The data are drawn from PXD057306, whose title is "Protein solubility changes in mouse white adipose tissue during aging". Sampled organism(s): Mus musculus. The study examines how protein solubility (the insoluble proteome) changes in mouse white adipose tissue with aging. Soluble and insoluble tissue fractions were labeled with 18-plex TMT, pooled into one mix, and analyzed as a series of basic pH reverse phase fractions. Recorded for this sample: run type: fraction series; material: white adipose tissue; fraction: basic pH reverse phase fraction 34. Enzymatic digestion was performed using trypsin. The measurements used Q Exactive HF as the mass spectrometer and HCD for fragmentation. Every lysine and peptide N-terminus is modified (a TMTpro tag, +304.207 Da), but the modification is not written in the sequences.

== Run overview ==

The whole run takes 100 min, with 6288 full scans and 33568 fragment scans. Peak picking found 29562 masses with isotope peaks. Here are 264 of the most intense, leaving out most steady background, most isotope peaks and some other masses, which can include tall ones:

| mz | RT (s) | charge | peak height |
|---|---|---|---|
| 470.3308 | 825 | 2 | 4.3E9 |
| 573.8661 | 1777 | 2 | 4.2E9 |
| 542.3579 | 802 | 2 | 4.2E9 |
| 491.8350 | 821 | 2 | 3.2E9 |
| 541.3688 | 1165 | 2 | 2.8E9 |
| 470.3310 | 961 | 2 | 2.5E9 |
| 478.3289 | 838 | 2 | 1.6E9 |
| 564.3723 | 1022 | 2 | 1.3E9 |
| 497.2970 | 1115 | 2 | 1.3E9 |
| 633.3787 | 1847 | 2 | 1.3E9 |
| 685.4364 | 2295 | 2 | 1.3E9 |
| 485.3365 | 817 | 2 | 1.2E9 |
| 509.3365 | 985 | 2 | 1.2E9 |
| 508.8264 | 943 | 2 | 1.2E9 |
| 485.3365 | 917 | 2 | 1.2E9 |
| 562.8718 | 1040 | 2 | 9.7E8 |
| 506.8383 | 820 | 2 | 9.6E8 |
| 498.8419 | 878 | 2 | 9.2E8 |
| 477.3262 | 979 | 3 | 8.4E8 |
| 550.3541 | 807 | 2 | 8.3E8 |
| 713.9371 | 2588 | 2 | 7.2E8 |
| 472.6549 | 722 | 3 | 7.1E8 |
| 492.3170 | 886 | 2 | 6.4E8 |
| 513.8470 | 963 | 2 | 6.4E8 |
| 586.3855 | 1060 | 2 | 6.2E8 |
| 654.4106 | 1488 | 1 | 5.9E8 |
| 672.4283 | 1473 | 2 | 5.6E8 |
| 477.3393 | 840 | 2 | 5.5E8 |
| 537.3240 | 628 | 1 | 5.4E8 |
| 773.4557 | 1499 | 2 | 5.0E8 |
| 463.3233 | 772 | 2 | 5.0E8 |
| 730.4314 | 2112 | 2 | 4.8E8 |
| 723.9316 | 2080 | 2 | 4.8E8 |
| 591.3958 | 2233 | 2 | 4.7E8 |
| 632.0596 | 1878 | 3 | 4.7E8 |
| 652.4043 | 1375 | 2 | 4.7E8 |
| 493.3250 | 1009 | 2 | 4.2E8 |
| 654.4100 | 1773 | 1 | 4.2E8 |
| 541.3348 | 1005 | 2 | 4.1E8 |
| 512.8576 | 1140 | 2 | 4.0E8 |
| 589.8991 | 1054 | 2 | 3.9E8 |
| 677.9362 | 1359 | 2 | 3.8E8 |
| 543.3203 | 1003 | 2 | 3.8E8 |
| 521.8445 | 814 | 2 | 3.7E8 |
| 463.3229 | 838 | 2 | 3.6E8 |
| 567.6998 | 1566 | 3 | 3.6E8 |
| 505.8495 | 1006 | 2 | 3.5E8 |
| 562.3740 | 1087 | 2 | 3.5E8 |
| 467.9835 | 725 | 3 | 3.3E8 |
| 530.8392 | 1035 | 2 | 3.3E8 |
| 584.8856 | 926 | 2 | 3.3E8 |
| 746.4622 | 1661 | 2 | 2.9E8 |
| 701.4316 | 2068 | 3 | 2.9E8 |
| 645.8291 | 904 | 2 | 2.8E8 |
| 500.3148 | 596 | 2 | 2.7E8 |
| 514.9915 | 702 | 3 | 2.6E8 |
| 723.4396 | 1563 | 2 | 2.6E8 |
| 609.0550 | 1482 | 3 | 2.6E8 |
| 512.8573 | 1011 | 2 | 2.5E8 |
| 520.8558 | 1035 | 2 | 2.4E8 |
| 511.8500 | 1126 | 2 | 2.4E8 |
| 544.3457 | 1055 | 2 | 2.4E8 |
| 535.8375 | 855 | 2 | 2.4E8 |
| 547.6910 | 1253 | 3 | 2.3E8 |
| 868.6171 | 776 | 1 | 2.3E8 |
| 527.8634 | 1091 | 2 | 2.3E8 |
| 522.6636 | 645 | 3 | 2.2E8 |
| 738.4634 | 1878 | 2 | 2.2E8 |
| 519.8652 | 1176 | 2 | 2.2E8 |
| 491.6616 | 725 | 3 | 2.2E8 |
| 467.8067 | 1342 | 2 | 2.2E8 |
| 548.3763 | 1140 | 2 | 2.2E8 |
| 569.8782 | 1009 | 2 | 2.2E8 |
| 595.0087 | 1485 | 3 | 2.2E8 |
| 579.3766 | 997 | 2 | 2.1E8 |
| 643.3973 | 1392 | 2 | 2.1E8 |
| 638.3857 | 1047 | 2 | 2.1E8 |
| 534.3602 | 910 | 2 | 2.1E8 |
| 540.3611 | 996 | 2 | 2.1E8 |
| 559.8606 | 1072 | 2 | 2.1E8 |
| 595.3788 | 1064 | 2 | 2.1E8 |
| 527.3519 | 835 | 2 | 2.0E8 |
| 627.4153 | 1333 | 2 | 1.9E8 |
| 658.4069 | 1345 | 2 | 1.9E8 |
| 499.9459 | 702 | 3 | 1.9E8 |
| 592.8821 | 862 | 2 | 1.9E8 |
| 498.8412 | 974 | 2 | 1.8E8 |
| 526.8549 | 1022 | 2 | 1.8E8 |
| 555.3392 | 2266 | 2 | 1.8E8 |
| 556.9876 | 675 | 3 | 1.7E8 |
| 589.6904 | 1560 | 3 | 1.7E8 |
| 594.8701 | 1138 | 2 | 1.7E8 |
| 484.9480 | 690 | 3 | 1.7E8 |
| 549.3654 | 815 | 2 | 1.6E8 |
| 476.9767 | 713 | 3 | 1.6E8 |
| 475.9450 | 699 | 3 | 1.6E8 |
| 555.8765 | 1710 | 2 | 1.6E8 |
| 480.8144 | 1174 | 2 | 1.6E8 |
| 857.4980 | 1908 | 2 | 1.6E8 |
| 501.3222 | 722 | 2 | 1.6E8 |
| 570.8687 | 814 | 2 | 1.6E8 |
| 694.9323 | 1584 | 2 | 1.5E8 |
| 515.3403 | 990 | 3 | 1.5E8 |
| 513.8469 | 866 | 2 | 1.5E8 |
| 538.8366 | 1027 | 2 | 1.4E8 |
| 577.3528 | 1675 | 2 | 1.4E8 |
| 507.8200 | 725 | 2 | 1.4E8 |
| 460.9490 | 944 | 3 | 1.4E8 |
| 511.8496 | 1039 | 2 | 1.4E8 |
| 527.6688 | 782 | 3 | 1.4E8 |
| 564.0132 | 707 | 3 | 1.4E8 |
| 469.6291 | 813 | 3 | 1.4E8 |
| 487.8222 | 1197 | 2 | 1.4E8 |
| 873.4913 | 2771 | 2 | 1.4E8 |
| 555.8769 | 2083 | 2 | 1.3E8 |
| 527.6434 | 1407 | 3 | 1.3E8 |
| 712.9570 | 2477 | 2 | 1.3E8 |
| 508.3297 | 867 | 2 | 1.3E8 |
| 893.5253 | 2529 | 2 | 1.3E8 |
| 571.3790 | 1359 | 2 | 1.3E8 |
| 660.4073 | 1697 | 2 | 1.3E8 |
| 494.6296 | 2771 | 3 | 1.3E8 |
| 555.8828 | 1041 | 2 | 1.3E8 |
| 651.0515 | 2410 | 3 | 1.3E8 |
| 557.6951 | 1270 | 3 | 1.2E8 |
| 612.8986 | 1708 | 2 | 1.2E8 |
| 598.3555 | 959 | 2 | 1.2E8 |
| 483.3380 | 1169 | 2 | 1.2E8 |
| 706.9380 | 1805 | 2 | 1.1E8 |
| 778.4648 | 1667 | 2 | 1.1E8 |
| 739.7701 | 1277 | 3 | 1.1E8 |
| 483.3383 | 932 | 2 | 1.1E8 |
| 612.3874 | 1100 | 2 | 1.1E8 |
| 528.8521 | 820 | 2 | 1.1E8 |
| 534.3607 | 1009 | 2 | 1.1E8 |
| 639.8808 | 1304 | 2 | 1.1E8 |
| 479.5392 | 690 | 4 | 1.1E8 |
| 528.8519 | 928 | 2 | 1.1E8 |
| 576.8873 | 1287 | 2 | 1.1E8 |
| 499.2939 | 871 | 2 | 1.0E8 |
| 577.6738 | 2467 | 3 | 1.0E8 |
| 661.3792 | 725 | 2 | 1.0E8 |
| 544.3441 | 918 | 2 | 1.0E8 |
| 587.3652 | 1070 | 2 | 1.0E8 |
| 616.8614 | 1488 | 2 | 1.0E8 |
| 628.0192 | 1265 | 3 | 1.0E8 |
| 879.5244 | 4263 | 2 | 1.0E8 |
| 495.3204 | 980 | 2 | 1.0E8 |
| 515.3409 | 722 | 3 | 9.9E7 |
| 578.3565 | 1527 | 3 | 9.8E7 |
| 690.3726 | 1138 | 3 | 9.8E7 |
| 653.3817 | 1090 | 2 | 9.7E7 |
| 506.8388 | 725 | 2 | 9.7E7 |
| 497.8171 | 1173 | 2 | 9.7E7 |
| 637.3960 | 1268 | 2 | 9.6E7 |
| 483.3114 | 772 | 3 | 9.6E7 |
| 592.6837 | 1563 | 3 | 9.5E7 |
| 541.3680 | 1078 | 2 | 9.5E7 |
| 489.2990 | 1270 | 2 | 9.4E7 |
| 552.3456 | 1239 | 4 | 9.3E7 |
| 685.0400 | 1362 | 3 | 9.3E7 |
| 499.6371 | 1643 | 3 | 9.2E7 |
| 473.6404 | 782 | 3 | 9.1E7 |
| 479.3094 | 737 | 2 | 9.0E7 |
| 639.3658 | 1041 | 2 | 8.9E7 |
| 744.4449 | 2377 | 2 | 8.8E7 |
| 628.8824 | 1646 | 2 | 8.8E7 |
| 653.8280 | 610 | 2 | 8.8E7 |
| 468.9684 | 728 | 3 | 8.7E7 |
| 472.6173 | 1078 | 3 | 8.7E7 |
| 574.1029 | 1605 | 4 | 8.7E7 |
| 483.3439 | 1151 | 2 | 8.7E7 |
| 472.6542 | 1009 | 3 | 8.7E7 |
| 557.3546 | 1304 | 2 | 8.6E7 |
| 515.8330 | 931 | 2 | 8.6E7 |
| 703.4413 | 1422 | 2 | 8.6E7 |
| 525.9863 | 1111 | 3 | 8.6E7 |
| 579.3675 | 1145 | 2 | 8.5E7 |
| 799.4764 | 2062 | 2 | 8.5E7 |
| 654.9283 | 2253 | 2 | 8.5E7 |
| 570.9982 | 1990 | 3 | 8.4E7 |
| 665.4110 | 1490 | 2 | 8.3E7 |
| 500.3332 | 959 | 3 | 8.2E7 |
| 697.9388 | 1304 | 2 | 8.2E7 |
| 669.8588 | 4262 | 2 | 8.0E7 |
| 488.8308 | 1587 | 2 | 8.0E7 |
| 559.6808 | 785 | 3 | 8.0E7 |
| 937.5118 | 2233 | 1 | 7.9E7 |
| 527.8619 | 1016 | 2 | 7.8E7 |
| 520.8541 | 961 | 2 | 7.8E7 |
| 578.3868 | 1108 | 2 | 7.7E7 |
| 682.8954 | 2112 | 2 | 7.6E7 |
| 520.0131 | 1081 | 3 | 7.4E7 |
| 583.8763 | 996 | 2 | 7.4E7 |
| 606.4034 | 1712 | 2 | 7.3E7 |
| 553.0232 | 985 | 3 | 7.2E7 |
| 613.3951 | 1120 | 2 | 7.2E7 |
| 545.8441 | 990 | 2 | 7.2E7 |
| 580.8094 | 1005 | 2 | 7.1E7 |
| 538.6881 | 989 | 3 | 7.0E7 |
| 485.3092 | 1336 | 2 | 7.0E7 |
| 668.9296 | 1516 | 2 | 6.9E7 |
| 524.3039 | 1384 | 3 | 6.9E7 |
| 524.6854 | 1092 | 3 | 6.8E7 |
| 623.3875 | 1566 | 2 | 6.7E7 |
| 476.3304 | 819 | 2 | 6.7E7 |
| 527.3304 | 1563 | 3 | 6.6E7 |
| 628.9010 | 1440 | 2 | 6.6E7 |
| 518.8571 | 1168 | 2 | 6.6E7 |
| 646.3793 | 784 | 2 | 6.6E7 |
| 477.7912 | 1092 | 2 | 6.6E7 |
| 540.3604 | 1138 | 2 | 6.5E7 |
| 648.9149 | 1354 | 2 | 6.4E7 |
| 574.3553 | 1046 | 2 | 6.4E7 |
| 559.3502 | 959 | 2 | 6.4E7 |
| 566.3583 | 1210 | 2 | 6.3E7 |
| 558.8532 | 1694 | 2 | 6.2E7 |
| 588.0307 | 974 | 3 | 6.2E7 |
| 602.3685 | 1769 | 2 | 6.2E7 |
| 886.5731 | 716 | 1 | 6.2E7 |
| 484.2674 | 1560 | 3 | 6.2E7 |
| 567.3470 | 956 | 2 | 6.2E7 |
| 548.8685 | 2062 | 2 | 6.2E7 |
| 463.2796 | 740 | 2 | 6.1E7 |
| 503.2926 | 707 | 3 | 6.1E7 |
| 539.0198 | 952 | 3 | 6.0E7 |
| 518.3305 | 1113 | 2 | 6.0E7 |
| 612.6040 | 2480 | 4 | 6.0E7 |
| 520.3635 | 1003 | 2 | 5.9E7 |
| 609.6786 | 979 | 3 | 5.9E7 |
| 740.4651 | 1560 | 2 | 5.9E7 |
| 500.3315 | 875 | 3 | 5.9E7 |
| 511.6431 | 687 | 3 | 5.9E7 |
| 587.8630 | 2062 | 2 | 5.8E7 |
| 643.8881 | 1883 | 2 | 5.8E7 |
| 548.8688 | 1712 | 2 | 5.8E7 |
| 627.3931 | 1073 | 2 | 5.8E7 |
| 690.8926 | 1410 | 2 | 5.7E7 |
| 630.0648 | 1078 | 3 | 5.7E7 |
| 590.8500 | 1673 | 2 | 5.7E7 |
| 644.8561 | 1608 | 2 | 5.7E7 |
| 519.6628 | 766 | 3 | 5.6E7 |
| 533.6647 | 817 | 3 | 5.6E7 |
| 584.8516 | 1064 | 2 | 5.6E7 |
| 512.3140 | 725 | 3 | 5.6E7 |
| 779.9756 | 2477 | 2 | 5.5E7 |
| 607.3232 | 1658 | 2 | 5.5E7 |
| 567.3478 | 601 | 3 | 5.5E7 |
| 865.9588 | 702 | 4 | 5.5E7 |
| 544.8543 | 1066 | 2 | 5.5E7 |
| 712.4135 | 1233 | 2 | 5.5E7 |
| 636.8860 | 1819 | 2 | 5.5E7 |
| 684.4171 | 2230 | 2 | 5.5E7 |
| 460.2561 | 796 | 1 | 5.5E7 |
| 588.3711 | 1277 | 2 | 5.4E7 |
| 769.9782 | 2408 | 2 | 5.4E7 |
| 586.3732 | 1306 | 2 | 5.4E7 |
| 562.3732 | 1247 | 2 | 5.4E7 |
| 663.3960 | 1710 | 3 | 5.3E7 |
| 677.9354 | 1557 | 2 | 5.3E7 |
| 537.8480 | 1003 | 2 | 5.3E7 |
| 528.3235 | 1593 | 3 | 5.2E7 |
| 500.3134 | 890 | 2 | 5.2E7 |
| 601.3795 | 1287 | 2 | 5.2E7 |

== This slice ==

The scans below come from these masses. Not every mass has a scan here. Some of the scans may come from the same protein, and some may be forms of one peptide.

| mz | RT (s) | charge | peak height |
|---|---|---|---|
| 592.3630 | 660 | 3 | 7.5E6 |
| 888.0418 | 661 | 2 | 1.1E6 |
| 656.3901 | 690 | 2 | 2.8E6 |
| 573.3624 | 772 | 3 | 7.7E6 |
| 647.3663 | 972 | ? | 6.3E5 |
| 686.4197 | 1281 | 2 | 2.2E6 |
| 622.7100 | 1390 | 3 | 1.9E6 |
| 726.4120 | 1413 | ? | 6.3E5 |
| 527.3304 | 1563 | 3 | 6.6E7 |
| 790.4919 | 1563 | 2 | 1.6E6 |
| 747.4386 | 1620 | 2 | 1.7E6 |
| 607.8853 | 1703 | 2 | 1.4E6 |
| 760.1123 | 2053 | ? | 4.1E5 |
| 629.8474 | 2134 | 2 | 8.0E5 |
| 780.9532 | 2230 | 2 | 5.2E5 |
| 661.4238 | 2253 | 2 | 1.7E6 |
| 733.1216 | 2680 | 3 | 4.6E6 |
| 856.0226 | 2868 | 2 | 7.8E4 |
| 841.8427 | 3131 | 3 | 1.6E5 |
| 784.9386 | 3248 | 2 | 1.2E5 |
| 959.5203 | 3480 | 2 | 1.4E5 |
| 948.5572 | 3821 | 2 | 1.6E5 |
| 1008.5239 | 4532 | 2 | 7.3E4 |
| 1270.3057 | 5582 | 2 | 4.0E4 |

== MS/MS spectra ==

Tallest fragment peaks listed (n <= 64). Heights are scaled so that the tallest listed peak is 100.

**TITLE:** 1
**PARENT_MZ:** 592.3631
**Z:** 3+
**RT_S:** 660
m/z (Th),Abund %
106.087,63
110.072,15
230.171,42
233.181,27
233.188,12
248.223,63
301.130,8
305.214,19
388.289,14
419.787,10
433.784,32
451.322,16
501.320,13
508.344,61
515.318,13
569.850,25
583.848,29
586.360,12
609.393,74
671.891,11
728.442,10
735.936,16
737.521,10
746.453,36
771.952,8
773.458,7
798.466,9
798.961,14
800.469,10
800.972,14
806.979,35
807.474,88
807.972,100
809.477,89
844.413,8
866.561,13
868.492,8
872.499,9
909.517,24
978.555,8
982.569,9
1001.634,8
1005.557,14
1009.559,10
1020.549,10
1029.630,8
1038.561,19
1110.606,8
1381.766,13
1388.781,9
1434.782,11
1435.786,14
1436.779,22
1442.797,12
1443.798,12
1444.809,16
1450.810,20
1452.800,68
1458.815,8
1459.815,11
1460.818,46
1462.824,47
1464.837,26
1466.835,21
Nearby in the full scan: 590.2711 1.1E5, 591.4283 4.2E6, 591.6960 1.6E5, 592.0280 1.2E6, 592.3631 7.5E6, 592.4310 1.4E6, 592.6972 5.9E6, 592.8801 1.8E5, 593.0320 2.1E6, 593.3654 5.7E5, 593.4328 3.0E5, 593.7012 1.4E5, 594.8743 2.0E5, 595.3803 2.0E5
Peptide matches: {"KEYHTGK": "high"}
Protein: Fibrinogen alpha chain (Fga, E9PV24)
Annotated peaks: 451.322 = y1, 508.344 = y2, 609.393 = y3, 746.453 = y4, 909.517 = y5, 1038.561 = y6, 737.521 = b1, 866.561 = b2, 433.784 = b2^2, 1029.630 = b3, 515.318 = b3^2, 583.848 = b4^2, 728.442 = y4-H2O, 1020.549 = y6-H2O, 1001.634 = a3, 586.360 = precursor-H2O^3, 110.072 = imm H, 305.214 = whole tag

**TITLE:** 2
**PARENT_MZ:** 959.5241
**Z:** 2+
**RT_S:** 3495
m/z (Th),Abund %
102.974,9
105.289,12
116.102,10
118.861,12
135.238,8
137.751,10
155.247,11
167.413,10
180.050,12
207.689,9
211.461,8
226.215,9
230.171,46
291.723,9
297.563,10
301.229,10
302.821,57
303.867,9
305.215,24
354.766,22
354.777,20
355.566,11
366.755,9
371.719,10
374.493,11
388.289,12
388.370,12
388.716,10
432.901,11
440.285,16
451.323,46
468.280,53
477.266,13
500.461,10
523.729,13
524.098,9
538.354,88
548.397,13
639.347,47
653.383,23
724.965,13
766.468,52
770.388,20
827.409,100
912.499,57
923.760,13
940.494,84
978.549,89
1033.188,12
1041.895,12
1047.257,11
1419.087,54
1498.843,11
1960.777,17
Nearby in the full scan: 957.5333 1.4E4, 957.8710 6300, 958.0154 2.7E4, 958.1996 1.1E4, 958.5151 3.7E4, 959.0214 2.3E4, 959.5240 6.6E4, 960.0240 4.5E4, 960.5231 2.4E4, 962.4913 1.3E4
Peptide matches: {"YGNMGLPDIDSK": "high"}
Protein: Protein unc-93 homolog B1 (Unc93b1, Q8VCW4)
Annotated peaks: 451.323 = y1, 538.354 = y2, 653.383 = y3, 766.468 = y4, 978.549 = y6, 468.280 = b1, 639.347 = b3, 770.388 = b4, 827.409 = b5, 940.494 = b6, 440.285 = a1, 912.499 = a6, 305.215 = whole tag

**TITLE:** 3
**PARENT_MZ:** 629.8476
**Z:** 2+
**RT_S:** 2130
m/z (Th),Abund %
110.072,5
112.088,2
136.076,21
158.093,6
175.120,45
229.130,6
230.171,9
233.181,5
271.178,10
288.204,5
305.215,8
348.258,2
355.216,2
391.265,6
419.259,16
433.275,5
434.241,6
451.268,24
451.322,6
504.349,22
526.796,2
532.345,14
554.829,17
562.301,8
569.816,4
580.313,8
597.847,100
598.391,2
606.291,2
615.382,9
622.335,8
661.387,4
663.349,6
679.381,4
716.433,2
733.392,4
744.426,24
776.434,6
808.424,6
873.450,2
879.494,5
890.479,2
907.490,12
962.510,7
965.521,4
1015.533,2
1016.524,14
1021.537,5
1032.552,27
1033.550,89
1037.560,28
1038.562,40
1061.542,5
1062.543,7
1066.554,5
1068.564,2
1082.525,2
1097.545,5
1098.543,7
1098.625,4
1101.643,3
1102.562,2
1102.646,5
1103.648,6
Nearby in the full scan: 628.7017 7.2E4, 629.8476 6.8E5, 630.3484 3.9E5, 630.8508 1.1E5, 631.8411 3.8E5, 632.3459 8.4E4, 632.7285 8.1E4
Peptide matches: {"NIM[+15.9949]EYLR": "high"}
Protein: Fibrinogen alpha chain (Fga, E9PV24)
Annotated peaks: 175.120 = y1, 288.204 = y2, 451.268 = y3, 580.313 = y4, 419.259 = b1, 532.345 = b2, 679.381 = b3, 808.424 = b4, 158.093 = y1-NH3, 271.178 = y2-NH3, 434.241 = y3-NH3, 562.301 = y4-H2O, 663.349 = y5-CH4SO, 776.434 = y6-CH4SO, 615.382 = b3-CH4SO, 744.426 = b4-CH4SO, 907.490 = b5-CH4SO, 1066.554 = b6-H2O, 391.265 = a1, 504.349 = a2, 597.847 = precursor-CH4SO^2, 112.088 = imm R-NH3, 136.076 = imm Y, 305.215 = whole tag

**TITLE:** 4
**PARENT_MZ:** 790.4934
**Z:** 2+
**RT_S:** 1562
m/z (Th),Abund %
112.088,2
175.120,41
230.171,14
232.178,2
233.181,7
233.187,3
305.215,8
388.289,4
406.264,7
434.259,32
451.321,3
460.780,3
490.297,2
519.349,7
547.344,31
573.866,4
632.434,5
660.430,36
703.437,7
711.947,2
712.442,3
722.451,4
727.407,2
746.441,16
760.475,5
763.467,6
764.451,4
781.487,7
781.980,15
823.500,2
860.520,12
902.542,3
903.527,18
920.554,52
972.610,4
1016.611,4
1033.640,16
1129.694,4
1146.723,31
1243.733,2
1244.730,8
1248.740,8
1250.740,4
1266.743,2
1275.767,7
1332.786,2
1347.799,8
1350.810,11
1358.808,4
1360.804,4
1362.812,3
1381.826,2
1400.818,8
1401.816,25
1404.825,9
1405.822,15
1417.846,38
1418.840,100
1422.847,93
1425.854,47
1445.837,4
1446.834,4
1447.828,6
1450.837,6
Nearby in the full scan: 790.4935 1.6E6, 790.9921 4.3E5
Peptide matches: {"ELLPTKDR": "high"}
Protein: Fibrinogen alpha chain (Fga, E9PV24)
Annotated peaks: 175.120 = y1, 722.451 = y3, 823.500 = y4, 920.554 = y5, 460.780 = y5^2, 1033.640 = y6, 1146.723 = y7, 573.866 = y7^2, 434.259 = b1, 547.344 = b2, 660.430 = b3, 703.437 = b7^2, 902.542 = y5-H2O, 903.527 = y5-NH3, 1016.611 = y6-NH3, 1129.694 = y7-NH3, 406.264 = a1, 519.349 = a2, 632.434 = a3, 781.487 = precursor-H2O^2, 781.980 = precursor-NH3^2, 746.441 = int(PTKD), 112.088 = imm R-NH3, 305.215 = whole tag

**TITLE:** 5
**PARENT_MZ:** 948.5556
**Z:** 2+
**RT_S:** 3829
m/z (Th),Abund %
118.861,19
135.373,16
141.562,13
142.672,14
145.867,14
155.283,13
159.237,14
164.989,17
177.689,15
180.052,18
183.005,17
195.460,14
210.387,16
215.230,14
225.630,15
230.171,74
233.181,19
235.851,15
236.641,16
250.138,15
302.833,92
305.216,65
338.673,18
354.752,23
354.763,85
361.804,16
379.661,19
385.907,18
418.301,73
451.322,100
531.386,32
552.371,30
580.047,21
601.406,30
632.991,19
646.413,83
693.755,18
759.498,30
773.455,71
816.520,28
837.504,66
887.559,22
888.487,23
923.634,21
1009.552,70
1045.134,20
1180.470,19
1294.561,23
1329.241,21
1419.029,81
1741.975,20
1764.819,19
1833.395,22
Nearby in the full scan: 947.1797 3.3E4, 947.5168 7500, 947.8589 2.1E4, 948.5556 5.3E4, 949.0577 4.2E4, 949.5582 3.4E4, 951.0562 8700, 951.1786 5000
Peptide matches: {"LLDLGAGDGEVTK": "high"}
Protein: Protein-L-histidine N-pros-methyltransferase (Mettl9, Q9EPL4)
Annotated peaks: 451.322 = y1, 552.371 = y2, 837.504 = y5, 1009.552 = y7, 418.301 = b1, 531.386 = b2, 646.413 = b3, 759.498 = b4, 816.520 = b5, 887.559 = b6, 305.216 = whole tag

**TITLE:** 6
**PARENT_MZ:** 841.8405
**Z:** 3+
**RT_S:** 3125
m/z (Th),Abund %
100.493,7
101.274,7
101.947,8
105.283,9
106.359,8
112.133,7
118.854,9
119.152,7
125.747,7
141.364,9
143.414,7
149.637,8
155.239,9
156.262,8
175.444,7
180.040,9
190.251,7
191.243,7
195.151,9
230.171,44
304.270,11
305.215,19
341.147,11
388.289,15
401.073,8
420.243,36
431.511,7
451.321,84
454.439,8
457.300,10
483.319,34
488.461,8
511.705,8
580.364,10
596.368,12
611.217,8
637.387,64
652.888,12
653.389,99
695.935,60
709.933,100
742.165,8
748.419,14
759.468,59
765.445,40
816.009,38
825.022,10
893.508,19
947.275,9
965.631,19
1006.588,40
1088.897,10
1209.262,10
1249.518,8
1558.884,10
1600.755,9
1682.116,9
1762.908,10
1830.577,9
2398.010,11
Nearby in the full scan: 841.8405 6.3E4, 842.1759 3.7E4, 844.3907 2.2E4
Peptide matches: {"DLKPENIVLQQGEK": "high"}
Protein: Inhibitor of nuclear factor kappa-B kinase subunit beta (Ikbkb, O88351)
Annotated peaks: 451.321 = y1, 580.364 = y2, 637.387 = y3, 765.445 = y4, 893.508 = y5, 1006.588 = y6, 1558.884 = y11, 420.243 = b1, 965.631 = b3, 483.319 = b3^2, 596.368 = b5^2, 653.389 = b6^2, 709.933 = b7^2, 759.468 = b8^2, 816.009 = b9^2, 748.419 = y4-NH3, 341.147 = int(PEN), 305.215 = whole tag

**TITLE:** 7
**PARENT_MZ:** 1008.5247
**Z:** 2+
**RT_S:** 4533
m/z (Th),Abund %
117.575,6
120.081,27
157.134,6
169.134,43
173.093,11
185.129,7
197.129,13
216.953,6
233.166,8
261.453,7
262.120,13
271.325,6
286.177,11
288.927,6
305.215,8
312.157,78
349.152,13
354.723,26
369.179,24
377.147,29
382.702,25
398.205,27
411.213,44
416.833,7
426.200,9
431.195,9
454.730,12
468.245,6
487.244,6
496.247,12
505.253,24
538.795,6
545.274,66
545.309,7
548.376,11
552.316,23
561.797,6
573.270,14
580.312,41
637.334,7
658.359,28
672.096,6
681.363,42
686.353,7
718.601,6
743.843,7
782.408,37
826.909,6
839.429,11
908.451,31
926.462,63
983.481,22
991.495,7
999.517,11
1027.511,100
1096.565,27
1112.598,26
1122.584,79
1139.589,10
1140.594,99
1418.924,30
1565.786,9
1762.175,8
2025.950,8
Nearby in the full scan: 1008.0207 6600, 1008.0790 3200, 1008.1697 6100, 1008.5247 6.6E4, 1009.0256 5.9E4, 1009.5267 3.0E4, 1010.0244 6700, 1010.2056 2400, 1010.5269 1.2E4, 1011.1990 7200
Peptide matches: {"SGMTTGSTLPVDGGFLAT": "fairly high"}
Protein: L-xylulose reductase (Dcxr, Q91X52)
Annotated peaks: 580.312 = b3, 681.363 = b4, 782.408 = b5, 839.429 = b6, 926.462 = b7, 1027.511 = b8, 1140.594 = b9, 1565.786 = b14, 173.093 = y2-H2O, 286.177 = y3-H2O, 908.451 = b7-H2O, 1122.584 = b9-H2O, 552.316 = a3, 1112.598 = a9, 999.517 = precursor-H2O^2, 157.134 = int(LA-CO), 169.134 = int(PV-CO), 185.129 = int(LA), 197.129 = int(PV), 262.120 = int(GGF), 312.157 = int(PVD), 369.179 = int(PVDG), 377.147 = int(DGGF), 426.200 = int(PVDGG), 573.270 = int(PVDGGF), 120.081 = imm F, 305.215 = whole tag

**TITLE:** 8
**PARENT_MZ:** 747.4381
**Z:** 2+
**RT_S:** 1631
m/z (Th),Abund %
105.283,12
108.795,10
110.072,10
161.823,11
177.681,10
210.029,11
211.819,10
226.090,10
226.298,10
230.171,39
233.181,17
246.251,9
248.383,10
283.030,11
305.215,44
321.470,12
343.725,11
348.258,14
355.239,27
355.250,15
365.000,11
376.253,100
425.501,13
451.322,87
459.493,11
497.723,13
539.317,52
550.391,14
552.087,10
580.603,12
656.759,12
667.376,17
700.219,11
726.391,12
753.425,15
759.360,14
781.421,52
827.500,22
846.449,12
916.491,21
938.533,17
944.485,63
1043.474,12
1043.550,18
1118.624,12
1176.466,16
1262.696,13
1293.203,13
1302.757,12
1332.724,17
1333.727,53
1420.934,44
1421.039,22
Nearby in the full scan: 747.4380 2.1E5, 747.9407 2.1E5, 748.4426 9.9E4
Peptide matches: {"AYQNYVK": "high"}
Protein: Neprilysin (Mme, Q61391)
Annotated peaks: 451.322 = y1, 550.391 = y2, 827.500 = y4, 1118.624 = y6, 376.253 = b1, 539.317 = b2, 667.376 = b3, 781.421 = b4, 944.485 = b5, 1043.550 = b6, 938.533 = y5-NH3, 348.258 = a1, 753.425 = a4, 916.491 = a5, 305.215 = whole tag

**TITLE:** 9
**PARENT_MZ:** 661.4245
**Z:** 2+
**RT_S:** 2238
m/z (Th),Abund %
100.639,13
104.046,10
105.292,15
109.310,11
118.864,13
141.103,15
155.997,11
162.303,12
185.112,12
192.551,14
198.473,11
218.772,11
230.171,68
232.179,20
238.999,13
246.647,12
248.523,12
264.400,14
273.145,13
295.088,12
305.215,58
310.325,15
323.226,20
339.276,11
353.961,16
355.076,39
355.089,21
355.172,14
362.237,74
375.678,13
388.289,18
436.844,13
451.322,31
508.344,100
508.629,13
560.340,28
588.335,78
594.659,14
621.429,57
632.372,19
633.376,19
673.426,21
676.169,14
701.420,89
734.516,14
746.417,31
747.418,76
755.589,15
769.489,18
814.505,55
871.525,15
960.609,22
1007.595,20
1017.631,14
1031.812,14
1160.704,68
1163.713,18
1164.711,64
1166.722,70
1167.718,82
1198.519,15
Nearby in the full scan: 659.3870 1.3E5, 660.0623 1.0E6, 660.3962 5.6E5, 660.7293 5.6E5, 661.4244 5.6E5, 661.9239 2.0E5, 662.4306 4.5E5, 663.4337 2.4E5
Peptide matches: {"GPELLGK": "fairly high"}
Protein: REST corepressor 3 (Rcor3, Q6PGA0)
Annotated peaks: 451.322 = y1, 508.344 = y2, 621.429 = y3, 734.516 = y4, 960.609 = y6, 362.237 = b1, 588.335 = b3, 701.420 = b4, 814.505 = b5, 871.525 = b6, 560.340 = a3, 673.426 = a4, 305.215 = whole tag

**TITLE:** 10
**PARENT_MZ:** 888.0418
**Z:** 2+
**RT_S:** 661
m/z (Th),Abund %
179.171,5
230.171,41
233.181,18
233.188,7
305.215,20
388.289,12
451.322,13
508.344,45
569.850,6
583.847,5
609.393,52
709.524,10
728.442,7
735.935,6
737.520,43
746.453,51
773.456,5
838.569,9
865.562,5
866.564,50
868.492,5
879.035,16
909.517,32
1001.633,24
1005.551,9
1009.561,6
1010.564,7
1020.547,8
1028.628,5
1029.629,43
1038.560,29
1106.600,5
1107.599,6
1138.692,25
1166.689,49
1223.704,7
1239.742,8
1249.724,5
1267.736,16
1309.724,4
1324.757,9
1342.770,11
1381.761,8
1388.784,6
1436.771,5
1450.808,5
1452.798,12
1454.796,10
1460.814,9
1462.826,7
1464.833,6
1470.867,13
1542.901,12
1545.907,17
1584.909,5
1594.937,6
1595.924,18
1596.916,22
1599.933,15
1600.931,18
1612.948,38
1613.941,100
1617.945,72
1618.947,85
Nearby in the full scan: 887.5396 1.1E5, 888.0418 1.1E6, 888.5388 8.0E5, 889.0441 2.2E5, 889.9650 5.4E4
The same neutral mass as scan 1, in a different charge state and at about the same time. Shared peaks include that scan's b3, b4^2, y1, y2, y3, y4, y5 and y6.
Peptide matches: {"KEYHTGK": "high"}
Protein: Fibrinogen alpha chain (Fga, E9PV24)
Annotated peaks: 451.322 = y1, 508.344 = y2, 609.393 = y3, 746.453 = y4, 909.517 = y5, 1038.560 = y6, 737.520 = b1, 866.564 = b2, 1029.629 = b3, 1166.689 = b4, 583.847 = b4^2, 1267.736 = b5, 1324.757 = b6, 728.442 = y4-H2O, 1020.547 = y6-H2O, 1249.724 = b5-H2O, 709.524 = a1, 838.569 = a2, 1001.633 = a3, 1138.692 = a4, 1239.742 = a5, 879.035 = precursor-H2O^2, 305.215 = whole tag

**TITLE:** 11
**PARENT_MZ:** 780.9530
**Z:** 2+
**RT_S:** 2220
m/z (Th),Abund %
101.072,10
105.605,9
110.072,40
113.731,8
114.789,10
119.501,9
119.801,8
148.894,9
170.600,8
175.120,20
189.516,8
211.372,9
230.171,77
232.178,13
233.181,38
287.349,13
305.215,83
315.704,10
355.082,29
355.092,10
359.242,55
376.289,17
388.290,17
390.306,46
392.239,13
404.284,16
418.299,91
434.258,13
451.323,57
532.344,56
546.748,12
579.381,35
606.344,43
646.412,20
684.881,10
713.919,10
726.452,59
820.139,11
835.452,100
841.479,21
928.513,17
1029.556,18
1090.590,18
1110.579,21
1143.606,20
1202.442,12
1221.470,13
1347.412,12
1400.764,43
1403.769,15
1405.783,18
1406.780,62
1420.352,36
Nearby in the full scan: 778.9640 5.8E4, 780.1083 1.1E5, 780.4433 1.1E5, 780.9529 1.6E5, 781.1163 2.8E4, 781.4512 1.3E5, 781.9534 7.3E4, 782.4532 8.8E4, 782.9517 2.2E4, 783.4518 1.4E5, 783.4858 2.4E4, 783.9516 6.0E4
Peptide matches: {"LNTSDFQK": "high"}
Protein: Proline-rich AKT1 substrate 1 (Akt1s1, Q9D1F4)
Annotated peaks: 451.323 = y1, 579.381 = y2, 726.452 = y3, 841.479 = y4, 928.513 = y5, 1029.556 = y6, 1143.606 = y7, 418.299 = b1, 532.344 = b2, 835.452 = b5, 1110.579 = b7, 390.306 = a1, 101.072 = imm Q, 305.215 = whole tag

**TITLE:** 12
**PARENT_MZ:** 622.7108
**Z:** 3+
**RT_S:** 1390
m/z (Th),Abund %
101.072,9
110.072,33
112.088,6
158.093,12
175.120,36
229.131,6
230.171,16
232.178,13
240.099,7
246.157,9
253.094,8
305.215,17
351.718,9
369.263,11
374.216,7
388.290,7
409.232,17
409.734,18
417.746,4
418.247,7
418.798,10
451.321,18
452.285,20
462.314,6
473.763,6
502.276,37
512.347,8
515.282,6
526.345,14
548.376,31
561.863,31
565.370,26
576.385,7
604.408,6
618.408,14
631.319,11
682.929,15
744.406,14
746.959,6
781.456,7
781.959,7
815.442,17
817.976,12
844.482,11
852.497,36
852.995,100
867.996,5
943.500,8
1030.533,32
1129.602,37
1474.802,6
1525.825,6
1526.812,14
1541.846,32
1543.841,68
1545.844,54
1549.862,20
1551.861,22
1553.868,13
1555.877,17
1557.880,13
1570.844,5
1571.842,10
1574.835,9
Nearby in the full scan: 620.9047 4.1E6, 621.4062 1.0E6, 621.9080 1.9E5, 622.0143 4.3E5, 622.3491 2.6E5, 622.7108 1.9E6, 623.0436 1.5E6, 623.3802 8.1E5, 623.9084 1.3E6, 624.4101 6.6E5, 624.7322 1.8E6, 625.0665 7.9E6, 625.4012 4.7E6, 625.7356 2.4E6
Peptide matches: {"KVSQALEQQAR": "high"}
Protein: Bone marrow stromal antigen 2 (Bst2, Q8R2Q8)
Annotated peaks: 175.120 = y1, 246.157 = y2, 374.216 = y3, 502.276 = y4, 631.319 = y5, 744.406 = y6, 815.442 = y7, 943.500 = y8, 1030.533 = y9, 1129.602 = y10, 369.263 = b1^2, 418.798 = b2^2, 462.314 = b3^2, 526.345 = b4^2, 561.863 = b5^2, 618.408 = b6^2, 682.929 = b7^2, 746.959 = b8^2, 158.093 = y1-NH3, 229.131 = y2-NH3, 101.072 = imm Q, 112.088 = imm R-NH3, 305.215 = whole tag

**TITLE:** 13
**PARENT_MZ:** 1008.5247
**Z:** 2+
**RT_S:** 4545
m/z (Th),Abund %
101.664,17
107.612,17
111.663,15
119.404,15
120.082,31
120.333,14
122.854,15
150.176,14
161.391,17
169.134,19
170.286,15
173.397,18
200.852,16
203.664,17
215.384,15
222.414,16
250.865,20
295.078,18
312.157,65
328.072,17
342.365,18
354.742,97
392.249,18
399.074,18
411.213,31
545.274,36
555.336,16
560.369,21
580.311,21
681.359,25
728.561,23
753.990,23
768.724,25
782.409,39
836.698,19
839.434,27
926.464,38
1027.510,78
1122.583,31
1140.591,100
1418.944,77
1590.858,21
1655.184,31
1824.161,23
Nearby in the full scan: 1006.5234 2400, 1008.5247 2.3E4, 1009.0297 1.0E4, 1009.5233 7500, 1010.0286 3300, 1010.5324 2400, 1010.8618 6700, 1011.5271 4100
The same precursor as scan 7 and at about the same time. Recurring here: scan 7's b3, b4, b5, b6, b7, b8 and b9.
Peptide matches: {"SGMTTGSTLPVDGGFLAT": "fairly high"}
Protein: L-xylulose reductase (Dcxr, Q91X52)
Annotated peaks: 392.249 = b1, 580.311 = b3, 681.359 = b4, 782.409 = b5, 839.434 = b6, 926.464 = b7, 1027.510 = b8, 1140.591 = b9, 1122.583 = b9-H2O, 312.157 = int(PVD), 120.082 = imm F

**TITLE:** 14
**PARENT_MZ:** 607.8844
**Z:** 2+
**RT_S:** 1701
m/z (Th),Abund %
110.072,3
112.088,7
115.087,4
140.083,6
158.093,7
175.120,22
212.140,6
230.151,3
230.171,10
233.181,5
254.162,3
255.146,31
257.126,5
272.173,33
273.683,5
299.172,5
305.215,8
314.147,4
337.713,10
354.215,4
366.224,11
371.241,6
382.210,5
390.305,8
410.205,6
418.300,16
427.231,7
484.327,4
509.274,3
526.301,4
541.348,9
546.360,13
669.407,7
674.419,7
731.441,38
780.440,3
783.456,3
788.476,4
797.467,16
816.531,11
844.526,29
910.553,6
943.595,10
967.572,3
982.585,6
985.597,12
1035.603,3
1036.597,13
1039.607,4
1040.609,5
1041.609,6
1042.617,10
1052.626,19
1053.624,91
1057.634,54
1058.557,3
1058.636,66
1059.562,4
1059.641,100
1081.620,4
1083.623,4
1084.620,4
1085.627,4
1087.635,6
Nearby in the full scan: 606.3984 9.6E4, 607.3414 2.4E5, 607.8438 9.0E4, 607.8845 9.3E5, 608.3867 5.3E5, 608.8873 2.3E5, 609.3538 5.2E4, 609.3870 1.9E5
Peptide matches: {"LQQGLVPR": "high"}
Protein: Protein unc-93 homolog B1 (Unc93b1, Q8VCW4)
Annotated peaks: 175.120 = y1, 272.173 = y2, 371.241 = y3, 484.327 = y4, 541.348 = y5, 669.407 = y6, 797.467 = y7, 418.300 = b1, 546.360 = b2, 674.419 = b3, 731.441 = b4, 844.526 = b5, 943.595 = b6, 158.093 = y1-NH3, 254.162 = y2-H2O, 255.146 = y2-NH3, 354.215 = y3-NH3, 780.440 = y7-NH3, 390.305 = a1, 816.531 = a5, 299.172 = int(QGL), 314.147 = int(QQG), 427.231 = int(QQGL), 112.088 = imm R-NH3, 305.215 = whole tag

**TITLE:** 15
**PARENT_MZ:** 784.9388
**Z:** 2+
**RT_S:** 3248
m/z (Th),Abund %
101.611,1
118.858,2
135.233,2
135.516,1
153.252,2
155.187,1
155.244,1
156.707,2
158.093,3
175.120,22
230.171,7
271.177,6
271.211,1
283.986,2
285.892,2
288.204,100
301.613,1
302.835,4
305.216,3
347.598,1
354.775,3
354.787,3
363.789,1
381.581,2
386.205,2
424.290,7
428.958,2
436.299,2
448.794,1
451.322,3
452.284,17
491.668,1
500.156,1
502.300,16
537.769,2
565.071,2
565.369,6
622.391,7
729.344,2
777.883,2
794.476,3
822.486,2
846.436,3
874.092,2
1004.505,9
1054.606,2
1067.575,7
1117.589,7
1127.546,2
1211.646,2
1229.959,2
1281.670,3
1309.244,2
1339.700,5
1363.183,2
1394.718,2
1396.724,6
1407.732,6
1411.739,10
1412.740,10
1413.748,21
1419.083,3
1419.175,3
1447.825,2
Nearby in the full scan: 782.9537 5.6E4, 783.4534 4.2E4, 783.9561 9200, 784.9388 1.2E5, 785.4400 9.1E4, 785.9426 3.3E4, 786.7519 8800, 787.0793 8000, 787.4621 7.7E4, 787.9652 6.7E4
Peptide matches: {"FLGTAGTDVDLR": "high"}
Protein: FH1/FH2 domain-containing protein 1 (Fhod1, Q6P9Q4)
Annotated peaks: 175.120 = y1, 288.204 = y2, 502.300 = y4, 846.436 = y8, 1004.505 = y10, 1117.589 = y11, 452.284 = b1, 565.369 = b2, 622.391 = b3, 794.476 = b5, 1067.575 = b8, 1281.670 = b10, 158.093 = y1-NH3, 271.177 = y2-NH3, 386.205 = y3-NH3, 424.290 = a1, 305.216 = whole tag

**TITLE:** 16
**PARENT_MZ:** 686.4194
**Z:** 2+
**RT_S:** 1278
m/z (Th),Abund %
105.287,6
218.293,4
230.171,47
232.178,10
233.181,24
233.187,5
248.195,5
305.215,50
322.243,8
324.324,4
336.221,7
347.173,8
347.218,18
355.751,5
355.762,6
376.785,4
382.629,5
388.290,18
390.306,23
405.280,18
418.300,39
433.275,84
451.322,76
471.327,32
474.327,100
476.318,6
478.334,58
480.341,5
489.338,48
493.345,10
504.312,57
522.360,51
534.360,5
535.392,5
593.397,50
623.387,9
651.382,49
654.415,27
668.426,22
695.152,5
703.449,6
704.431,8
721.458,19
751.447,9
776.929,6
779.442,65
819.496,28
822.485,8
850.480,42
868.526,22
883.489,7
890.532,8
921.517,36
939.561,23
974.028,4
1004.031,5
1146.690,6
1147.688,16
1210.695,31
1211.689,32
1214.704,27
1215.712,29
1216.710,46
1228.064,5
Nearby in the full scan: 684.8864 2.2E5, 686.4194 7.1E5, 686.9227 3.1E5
Peptide matches: {"QAFQAAK": "high"}
Protein: Atrial natriuretic peptide receptor 1 (Npr1, P18293)
Annotated peaks: 451.322 = y1, 522.360 = y2, 593.397 = y3, 721.458 = y4, 868.526 = y5, 939.561 = y6, 433.275 = b1, 504.312 = b2, 651.382 = b3, 779.442 = b4, 850.480 = b5, 921.517 = b6, 703.449 = y4-H2O, 704.431 = y4-NH3, 405.280 = a1, 476.318 = a2, 623.387 = a3, 751.447 = a4, 822.485 = a5, 347.173 = int(AFQ), 305.215 = whole tag

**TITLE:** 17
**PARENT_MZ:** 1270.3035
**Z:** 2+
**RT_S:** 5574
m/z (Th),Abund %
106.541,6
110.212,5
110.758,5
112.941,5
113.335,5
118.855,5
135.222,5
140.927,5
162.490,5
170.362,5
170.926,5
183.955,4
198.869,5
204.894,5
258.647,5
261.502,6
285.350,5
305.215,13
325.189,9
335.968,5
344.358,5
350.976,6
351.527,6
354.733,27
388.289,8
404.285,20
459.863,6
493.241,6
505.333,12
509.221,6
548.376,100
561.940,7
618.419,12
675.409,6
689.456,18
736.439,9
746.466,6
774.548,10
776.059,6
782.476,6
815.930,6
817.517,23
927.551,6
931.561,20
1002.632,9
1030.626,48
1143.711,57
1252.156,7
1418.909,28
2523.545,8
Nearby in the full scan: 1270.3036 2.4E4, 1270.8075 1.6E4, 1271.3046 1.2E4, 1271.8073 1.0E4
Peptide matches: {"VTIAQGGVLPNIQAVLLPK": "high"}
Protein: Histone H2A type 2-A (Hist2h2aa1, Q6GSS7) (or a close relative)
Annotated peaks: 548.376 = y2, 774.548 = y4, 404.285 = b1, 505.333 = b2, 618.419 = b3, 689.456 = b4, 817.517 = b5, 931.561 = b7, 1030.626 = b8, 1143.711 = b9, 1002.632 = a8, 325.189 = int(LPN), 305.215 = whole tag

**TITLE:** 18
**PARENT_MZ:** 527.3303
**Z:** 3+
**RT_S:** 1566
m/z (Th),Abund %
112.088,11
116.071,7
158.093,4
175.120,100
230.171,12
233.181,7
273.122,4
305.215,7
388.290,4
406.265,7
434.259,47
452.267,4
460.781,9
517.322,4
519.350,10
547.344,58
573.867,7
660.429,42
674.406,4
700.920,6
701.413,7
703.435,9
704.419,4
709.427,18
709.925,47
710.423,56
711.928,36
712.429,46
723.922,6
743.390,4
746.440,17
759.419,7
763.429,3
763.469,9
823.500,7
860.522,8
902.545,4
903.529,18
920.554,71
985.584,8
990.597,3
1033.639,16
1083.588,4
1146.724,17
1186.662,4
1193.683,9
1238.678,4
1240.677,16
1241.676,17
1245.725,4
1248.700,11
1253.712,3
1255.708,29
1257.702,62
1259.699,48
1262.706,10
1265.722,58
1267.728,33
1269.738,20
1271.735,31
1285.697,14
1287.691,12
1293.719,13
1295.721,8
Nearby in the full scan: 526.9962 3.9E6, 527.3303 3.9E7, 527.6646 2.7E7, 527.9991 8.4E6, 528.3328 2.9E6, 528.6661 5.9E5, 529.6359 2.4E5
Same neutral mass as scan 4, in a different charge state and at about the same time. Shared peaks include that scan's b7^2, y1, y4, y5, y5^2, y6, y7 and y7^2.
Peptide matches: {"ELLPTKDR": "high"}
Protein: Fibrinogen alpha chain (Fga, E9PV24)
Annotated peaks: 175.120 = y1, 823.500 = y4, 920.554 = y5, 460.781 = y5^2, 1033.639 = y6, 517.322 = y6^2, 1146.724 = y7, 573.867 = y7^2, 434.259 = b1, 547.344 = b2, 660.429 = b3, 703.435 = b7^2, 158.093 = y1-NH3, 273.122 = y2-NH3, 902.545 = y5-H2O, 903.529 = y5-NH3, 452.267 = y5-NH3^2, 406.265 = a1, 519.350 = a2, 746.440 = int(PTKD), 112.088 = imm R-NH3, 305.215 = whole tag

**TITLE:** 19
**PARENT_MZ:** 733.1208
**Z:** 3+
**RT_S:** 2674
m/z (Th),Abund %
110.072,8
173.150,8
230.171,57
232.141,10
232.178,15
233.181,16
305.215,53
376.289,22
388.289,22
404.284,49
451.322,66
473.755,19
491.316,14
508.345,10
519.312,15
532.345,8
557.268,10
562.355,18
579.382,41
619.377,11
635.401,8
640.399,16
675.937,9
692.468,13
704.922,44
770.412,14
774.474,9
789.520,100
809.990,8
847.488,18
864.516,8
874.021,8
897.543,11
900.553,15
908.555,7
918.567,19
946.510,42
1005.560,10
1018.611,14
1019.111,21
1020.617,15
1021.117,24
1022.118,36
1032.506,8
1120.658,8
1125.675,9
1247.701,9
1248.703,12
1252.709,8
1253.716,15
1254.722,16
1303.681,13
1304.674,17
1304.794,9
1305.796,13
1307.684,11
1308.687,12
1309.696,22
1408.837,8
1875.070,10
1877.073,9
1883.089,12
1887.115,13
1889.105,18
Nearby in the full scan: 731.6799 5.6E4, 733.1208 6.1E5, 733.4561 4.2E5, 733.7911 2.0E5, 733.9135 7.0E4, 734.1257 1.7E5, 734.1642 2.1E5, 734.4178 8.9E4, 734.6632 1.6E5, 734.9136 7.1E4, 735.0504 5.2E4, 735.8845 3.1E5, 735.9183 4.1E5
Peptide matches: {"VSQDLKEPLQK": "high"}
Protein: Bcl-2-like protein 13 (Bcl2l13, P59017)
Annotated peaks: 451.322 = y1, 579.382 = y2, 692.468 = y3, 789.520 = y4, 918.567 = y5, 675.937 = y6^2, 897.543 = y10^2, 404.284 = b1, 491.316 = b2, 619.377 = b3, 847.488 = b5, 640.399 = b6^2, 1408.837 = b7, 704.922 = b7^2, 809.990 = b9^2, 874.021 = b10^2, 562.355 = y2-NH3, 900.553 = y5-H2O, 376.289 = a1, 305.215 = whole tag

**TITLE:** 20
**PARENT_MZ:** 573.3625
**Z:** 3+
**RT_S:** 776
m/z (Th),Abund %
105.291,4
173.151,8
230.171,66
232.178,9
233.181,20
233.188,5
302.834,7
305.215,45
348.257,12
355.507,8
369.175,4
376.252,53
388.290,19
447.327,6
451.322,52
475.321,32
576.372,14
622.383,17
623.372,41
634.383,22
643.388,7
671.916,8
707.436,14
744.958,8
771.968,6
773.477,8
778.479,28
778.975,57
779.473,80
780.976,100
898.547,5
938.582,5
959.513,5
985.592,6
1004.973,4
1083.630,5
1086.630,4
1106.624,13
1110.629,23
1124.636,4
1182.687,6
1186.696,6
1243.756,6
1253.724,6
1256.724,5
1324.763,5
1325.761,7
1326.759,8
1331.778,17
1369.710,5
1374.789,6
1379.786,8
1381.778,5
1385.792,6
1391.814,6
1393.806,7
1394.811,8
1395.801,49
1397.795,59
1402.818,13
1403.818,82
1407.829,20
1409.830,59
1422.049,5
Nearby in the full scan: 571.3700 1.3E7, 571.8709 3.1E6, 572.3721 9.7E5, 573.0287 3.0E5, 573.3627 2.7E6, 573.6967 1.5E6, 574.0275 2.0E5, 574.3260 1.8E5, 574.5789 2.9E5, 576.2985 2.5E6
Peptide matches: {"AVTSKGDK": "medium"}
Protein: Fibrinogen alpha chain (Fga, E9PV24), if the peptide is right
Annotated peaks: 451.322 = y1, 623.372 = y3, 1243.756 = y6, 622.383 = y6^2, 671.916 = y7^2, 376.252 = b1, 475.321 = b2, 576.372 = b3, 634.383 = b7^2, 348.257 = a1, 447.327 = a2, 305.215 = whole tag

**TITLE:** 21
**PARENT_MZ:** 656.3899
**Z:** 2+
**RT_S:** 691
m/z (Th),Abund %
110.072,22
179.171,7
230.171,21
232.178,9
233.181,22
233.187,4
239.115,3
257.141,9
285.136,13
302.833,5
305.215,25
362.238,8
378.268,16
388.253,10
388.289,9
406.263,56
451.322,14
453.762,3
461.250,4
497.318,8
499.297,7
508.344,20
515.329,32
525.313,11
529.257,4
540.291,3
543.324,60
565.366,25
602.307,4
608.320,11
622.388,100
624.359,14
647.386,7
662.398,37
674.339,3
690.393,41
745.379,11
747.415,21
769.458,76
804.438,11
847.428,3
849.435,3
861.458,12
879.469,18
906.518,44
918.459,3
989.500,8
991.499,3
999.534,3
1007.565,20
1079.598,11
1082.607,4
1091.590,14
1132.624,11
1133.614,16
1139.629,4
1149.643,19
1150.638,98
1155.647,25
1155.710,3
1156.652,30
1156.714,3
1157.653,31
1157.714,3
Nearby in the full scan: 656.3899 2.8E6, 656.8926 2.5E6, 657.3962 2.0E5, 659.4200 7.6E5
Peptide matches: {"THFGGGK": "high"}
Protein: Small ribosomal subunit protein eS24 (Rps24, P62849)
Annotated peaks: 451.322 = y1, 508.344 = y2, 565.366 = y3, 622.388 = y4, 769.458 = y5, 906.518 = y6, 453.762 = y6^2, 406.263 = b1, 543.324 = b2, 690.393 = b3, 747.415 = b4, 804.438 = b5, 861.458 = b6, 525.313 = b2-H2O, 378.268 = a1, 515.329 = a2, 662.398 = a3, 647.386 = precursor-H2O^2, 257.141 = int(HF-CO), 285.136 = int(HF), 110.072 = imm H, 305.215 = whole tag

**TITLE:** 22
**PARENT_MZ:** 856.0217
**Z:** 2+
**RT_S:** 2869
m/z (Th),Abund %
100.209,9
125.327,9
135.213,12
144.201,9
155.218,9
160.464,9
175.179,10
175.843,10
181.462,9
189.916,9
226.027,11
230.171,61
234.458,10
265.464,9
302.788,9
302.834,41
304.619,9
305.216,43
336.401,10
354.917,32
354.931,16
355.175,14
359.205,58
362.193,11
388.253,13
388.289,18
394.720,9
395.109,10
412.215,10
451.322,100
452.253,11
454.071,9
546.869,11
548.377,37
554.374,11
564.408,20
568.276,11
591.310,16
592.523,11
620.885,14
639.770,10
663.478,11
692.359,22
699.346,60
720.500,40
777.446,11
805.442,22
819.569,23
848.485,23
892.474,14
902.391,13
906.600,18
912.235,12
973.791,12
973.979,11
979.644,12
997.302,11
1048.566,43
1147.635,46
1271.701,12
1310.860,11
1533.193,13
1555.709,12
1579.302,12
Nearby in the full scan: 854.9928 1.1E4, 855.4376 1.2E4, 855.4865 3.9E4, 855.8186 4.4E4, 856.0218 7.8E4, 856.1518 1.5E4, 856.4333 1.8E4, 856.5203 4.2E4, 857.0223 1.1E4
Peptide matches: {"DGNTLSVGVIK": "high"}
Protein: Immunity-related GTPase family M protein 2 (Irgm2, A0A140LIF8)
Annotated peaks: 451.322 = y1, 564.408 = y2, 663.478 = y3, 720.500 = y4, 819.569 = y5, 906.600 = y6, 591.310 = b3, 692.359 = b4, 805.442 = b5, 892.474 = b6, 1048.566 = b8, 1147.635 = b9, 777.446 = a5, 305.216 = whole tag

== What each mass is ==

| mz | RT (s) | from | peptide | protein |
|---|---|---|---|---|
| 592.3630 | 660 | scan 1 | KEYHTGK | Fga |
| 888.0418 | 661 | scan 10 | KEYHTGK | Fga |
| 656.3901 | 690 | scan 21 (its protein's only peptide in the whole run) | THFGGGK | Rps24 (rests on one peptide) |
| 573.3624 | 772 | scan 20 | AVTSKGDK (uncertain) | Fga, if the peptide is right |
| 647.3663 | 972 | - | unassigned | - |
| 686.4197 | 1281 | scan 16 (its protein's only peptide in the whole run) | QAFQAAK | Npr1 (rests on one peptide) |
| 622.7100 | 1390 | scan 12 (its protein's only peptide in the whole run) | KVSQALEQQAR | Bst2 (rests on one peptide) |
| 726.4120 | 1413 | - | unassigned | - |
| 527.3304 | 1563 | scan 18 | ELLPTKDR | Fga |
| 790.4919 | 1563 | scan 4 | ELLPTKDR | Fga |
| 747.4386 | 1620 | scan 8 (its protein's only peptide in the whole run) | AYQNYVK | Mme (rests on one peptide) |
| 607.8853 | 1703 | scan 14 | LQQGLVPR | Unc93b1 |
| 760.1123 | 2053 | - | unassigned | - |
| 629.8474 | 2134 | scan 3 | NIM[+15.9949]EYLR | Fga |
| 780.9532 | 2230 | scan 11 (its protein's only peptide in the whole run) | LNTSDFQK | Akt1s1 (rests on one peptide) |
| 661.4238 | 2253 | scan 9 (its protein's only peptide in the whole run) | GPELLGK | Rcor3 (rests on one peptide) |
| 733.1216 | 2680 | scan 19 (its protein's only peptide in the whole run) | VSQDLKEPLQK | Bcl2l13 (rests on one peptide) |
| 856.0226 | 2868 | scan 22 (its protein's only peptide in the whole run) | DGNTLSVGVIK | Irgm2 (rests on one peptide) |
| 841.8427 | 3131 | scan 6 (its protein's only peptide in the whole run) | DLKPENIVLQQGEK | Ikbkb (rests on one peptide) |
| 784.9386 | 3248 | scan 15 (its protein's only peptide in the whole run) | FLGTAGTDVDLR | Fhod1 (rests on one peptide) |
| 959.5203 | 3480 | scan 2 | YGNMGLPDIDSK | Unc93b1 |
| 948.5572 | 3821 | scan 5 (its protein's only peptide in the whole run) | LLDLGAGDGEVTK | Mettl9 (rests on one peptide) |
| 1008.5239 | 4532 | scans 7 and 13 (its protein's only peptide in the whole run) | SGMTTGSTLPVDGGFLAT | Dcxr (rests on one peptide) |
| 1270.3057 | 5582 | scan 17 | VTIAQGGVLPNIQAVLLPK | Hist2h2aa1 (or a close relative) |

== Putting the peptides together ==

- Scans 1, 3, 4, 10 and 18: 3 peptides of Fibrinogen alpha chain (Fga, E9PV24). These scans cover residues 109-115, 212-219 and 373-379 of its 789 residues. Scan 20 may belong here too.
- Scans 2 and 14: 2 peptides of Protein unc-93 homolog B1 (Unc93b1, Q8VCW4). These scans cover residues 99-110 and 518-525 of its 598 residues.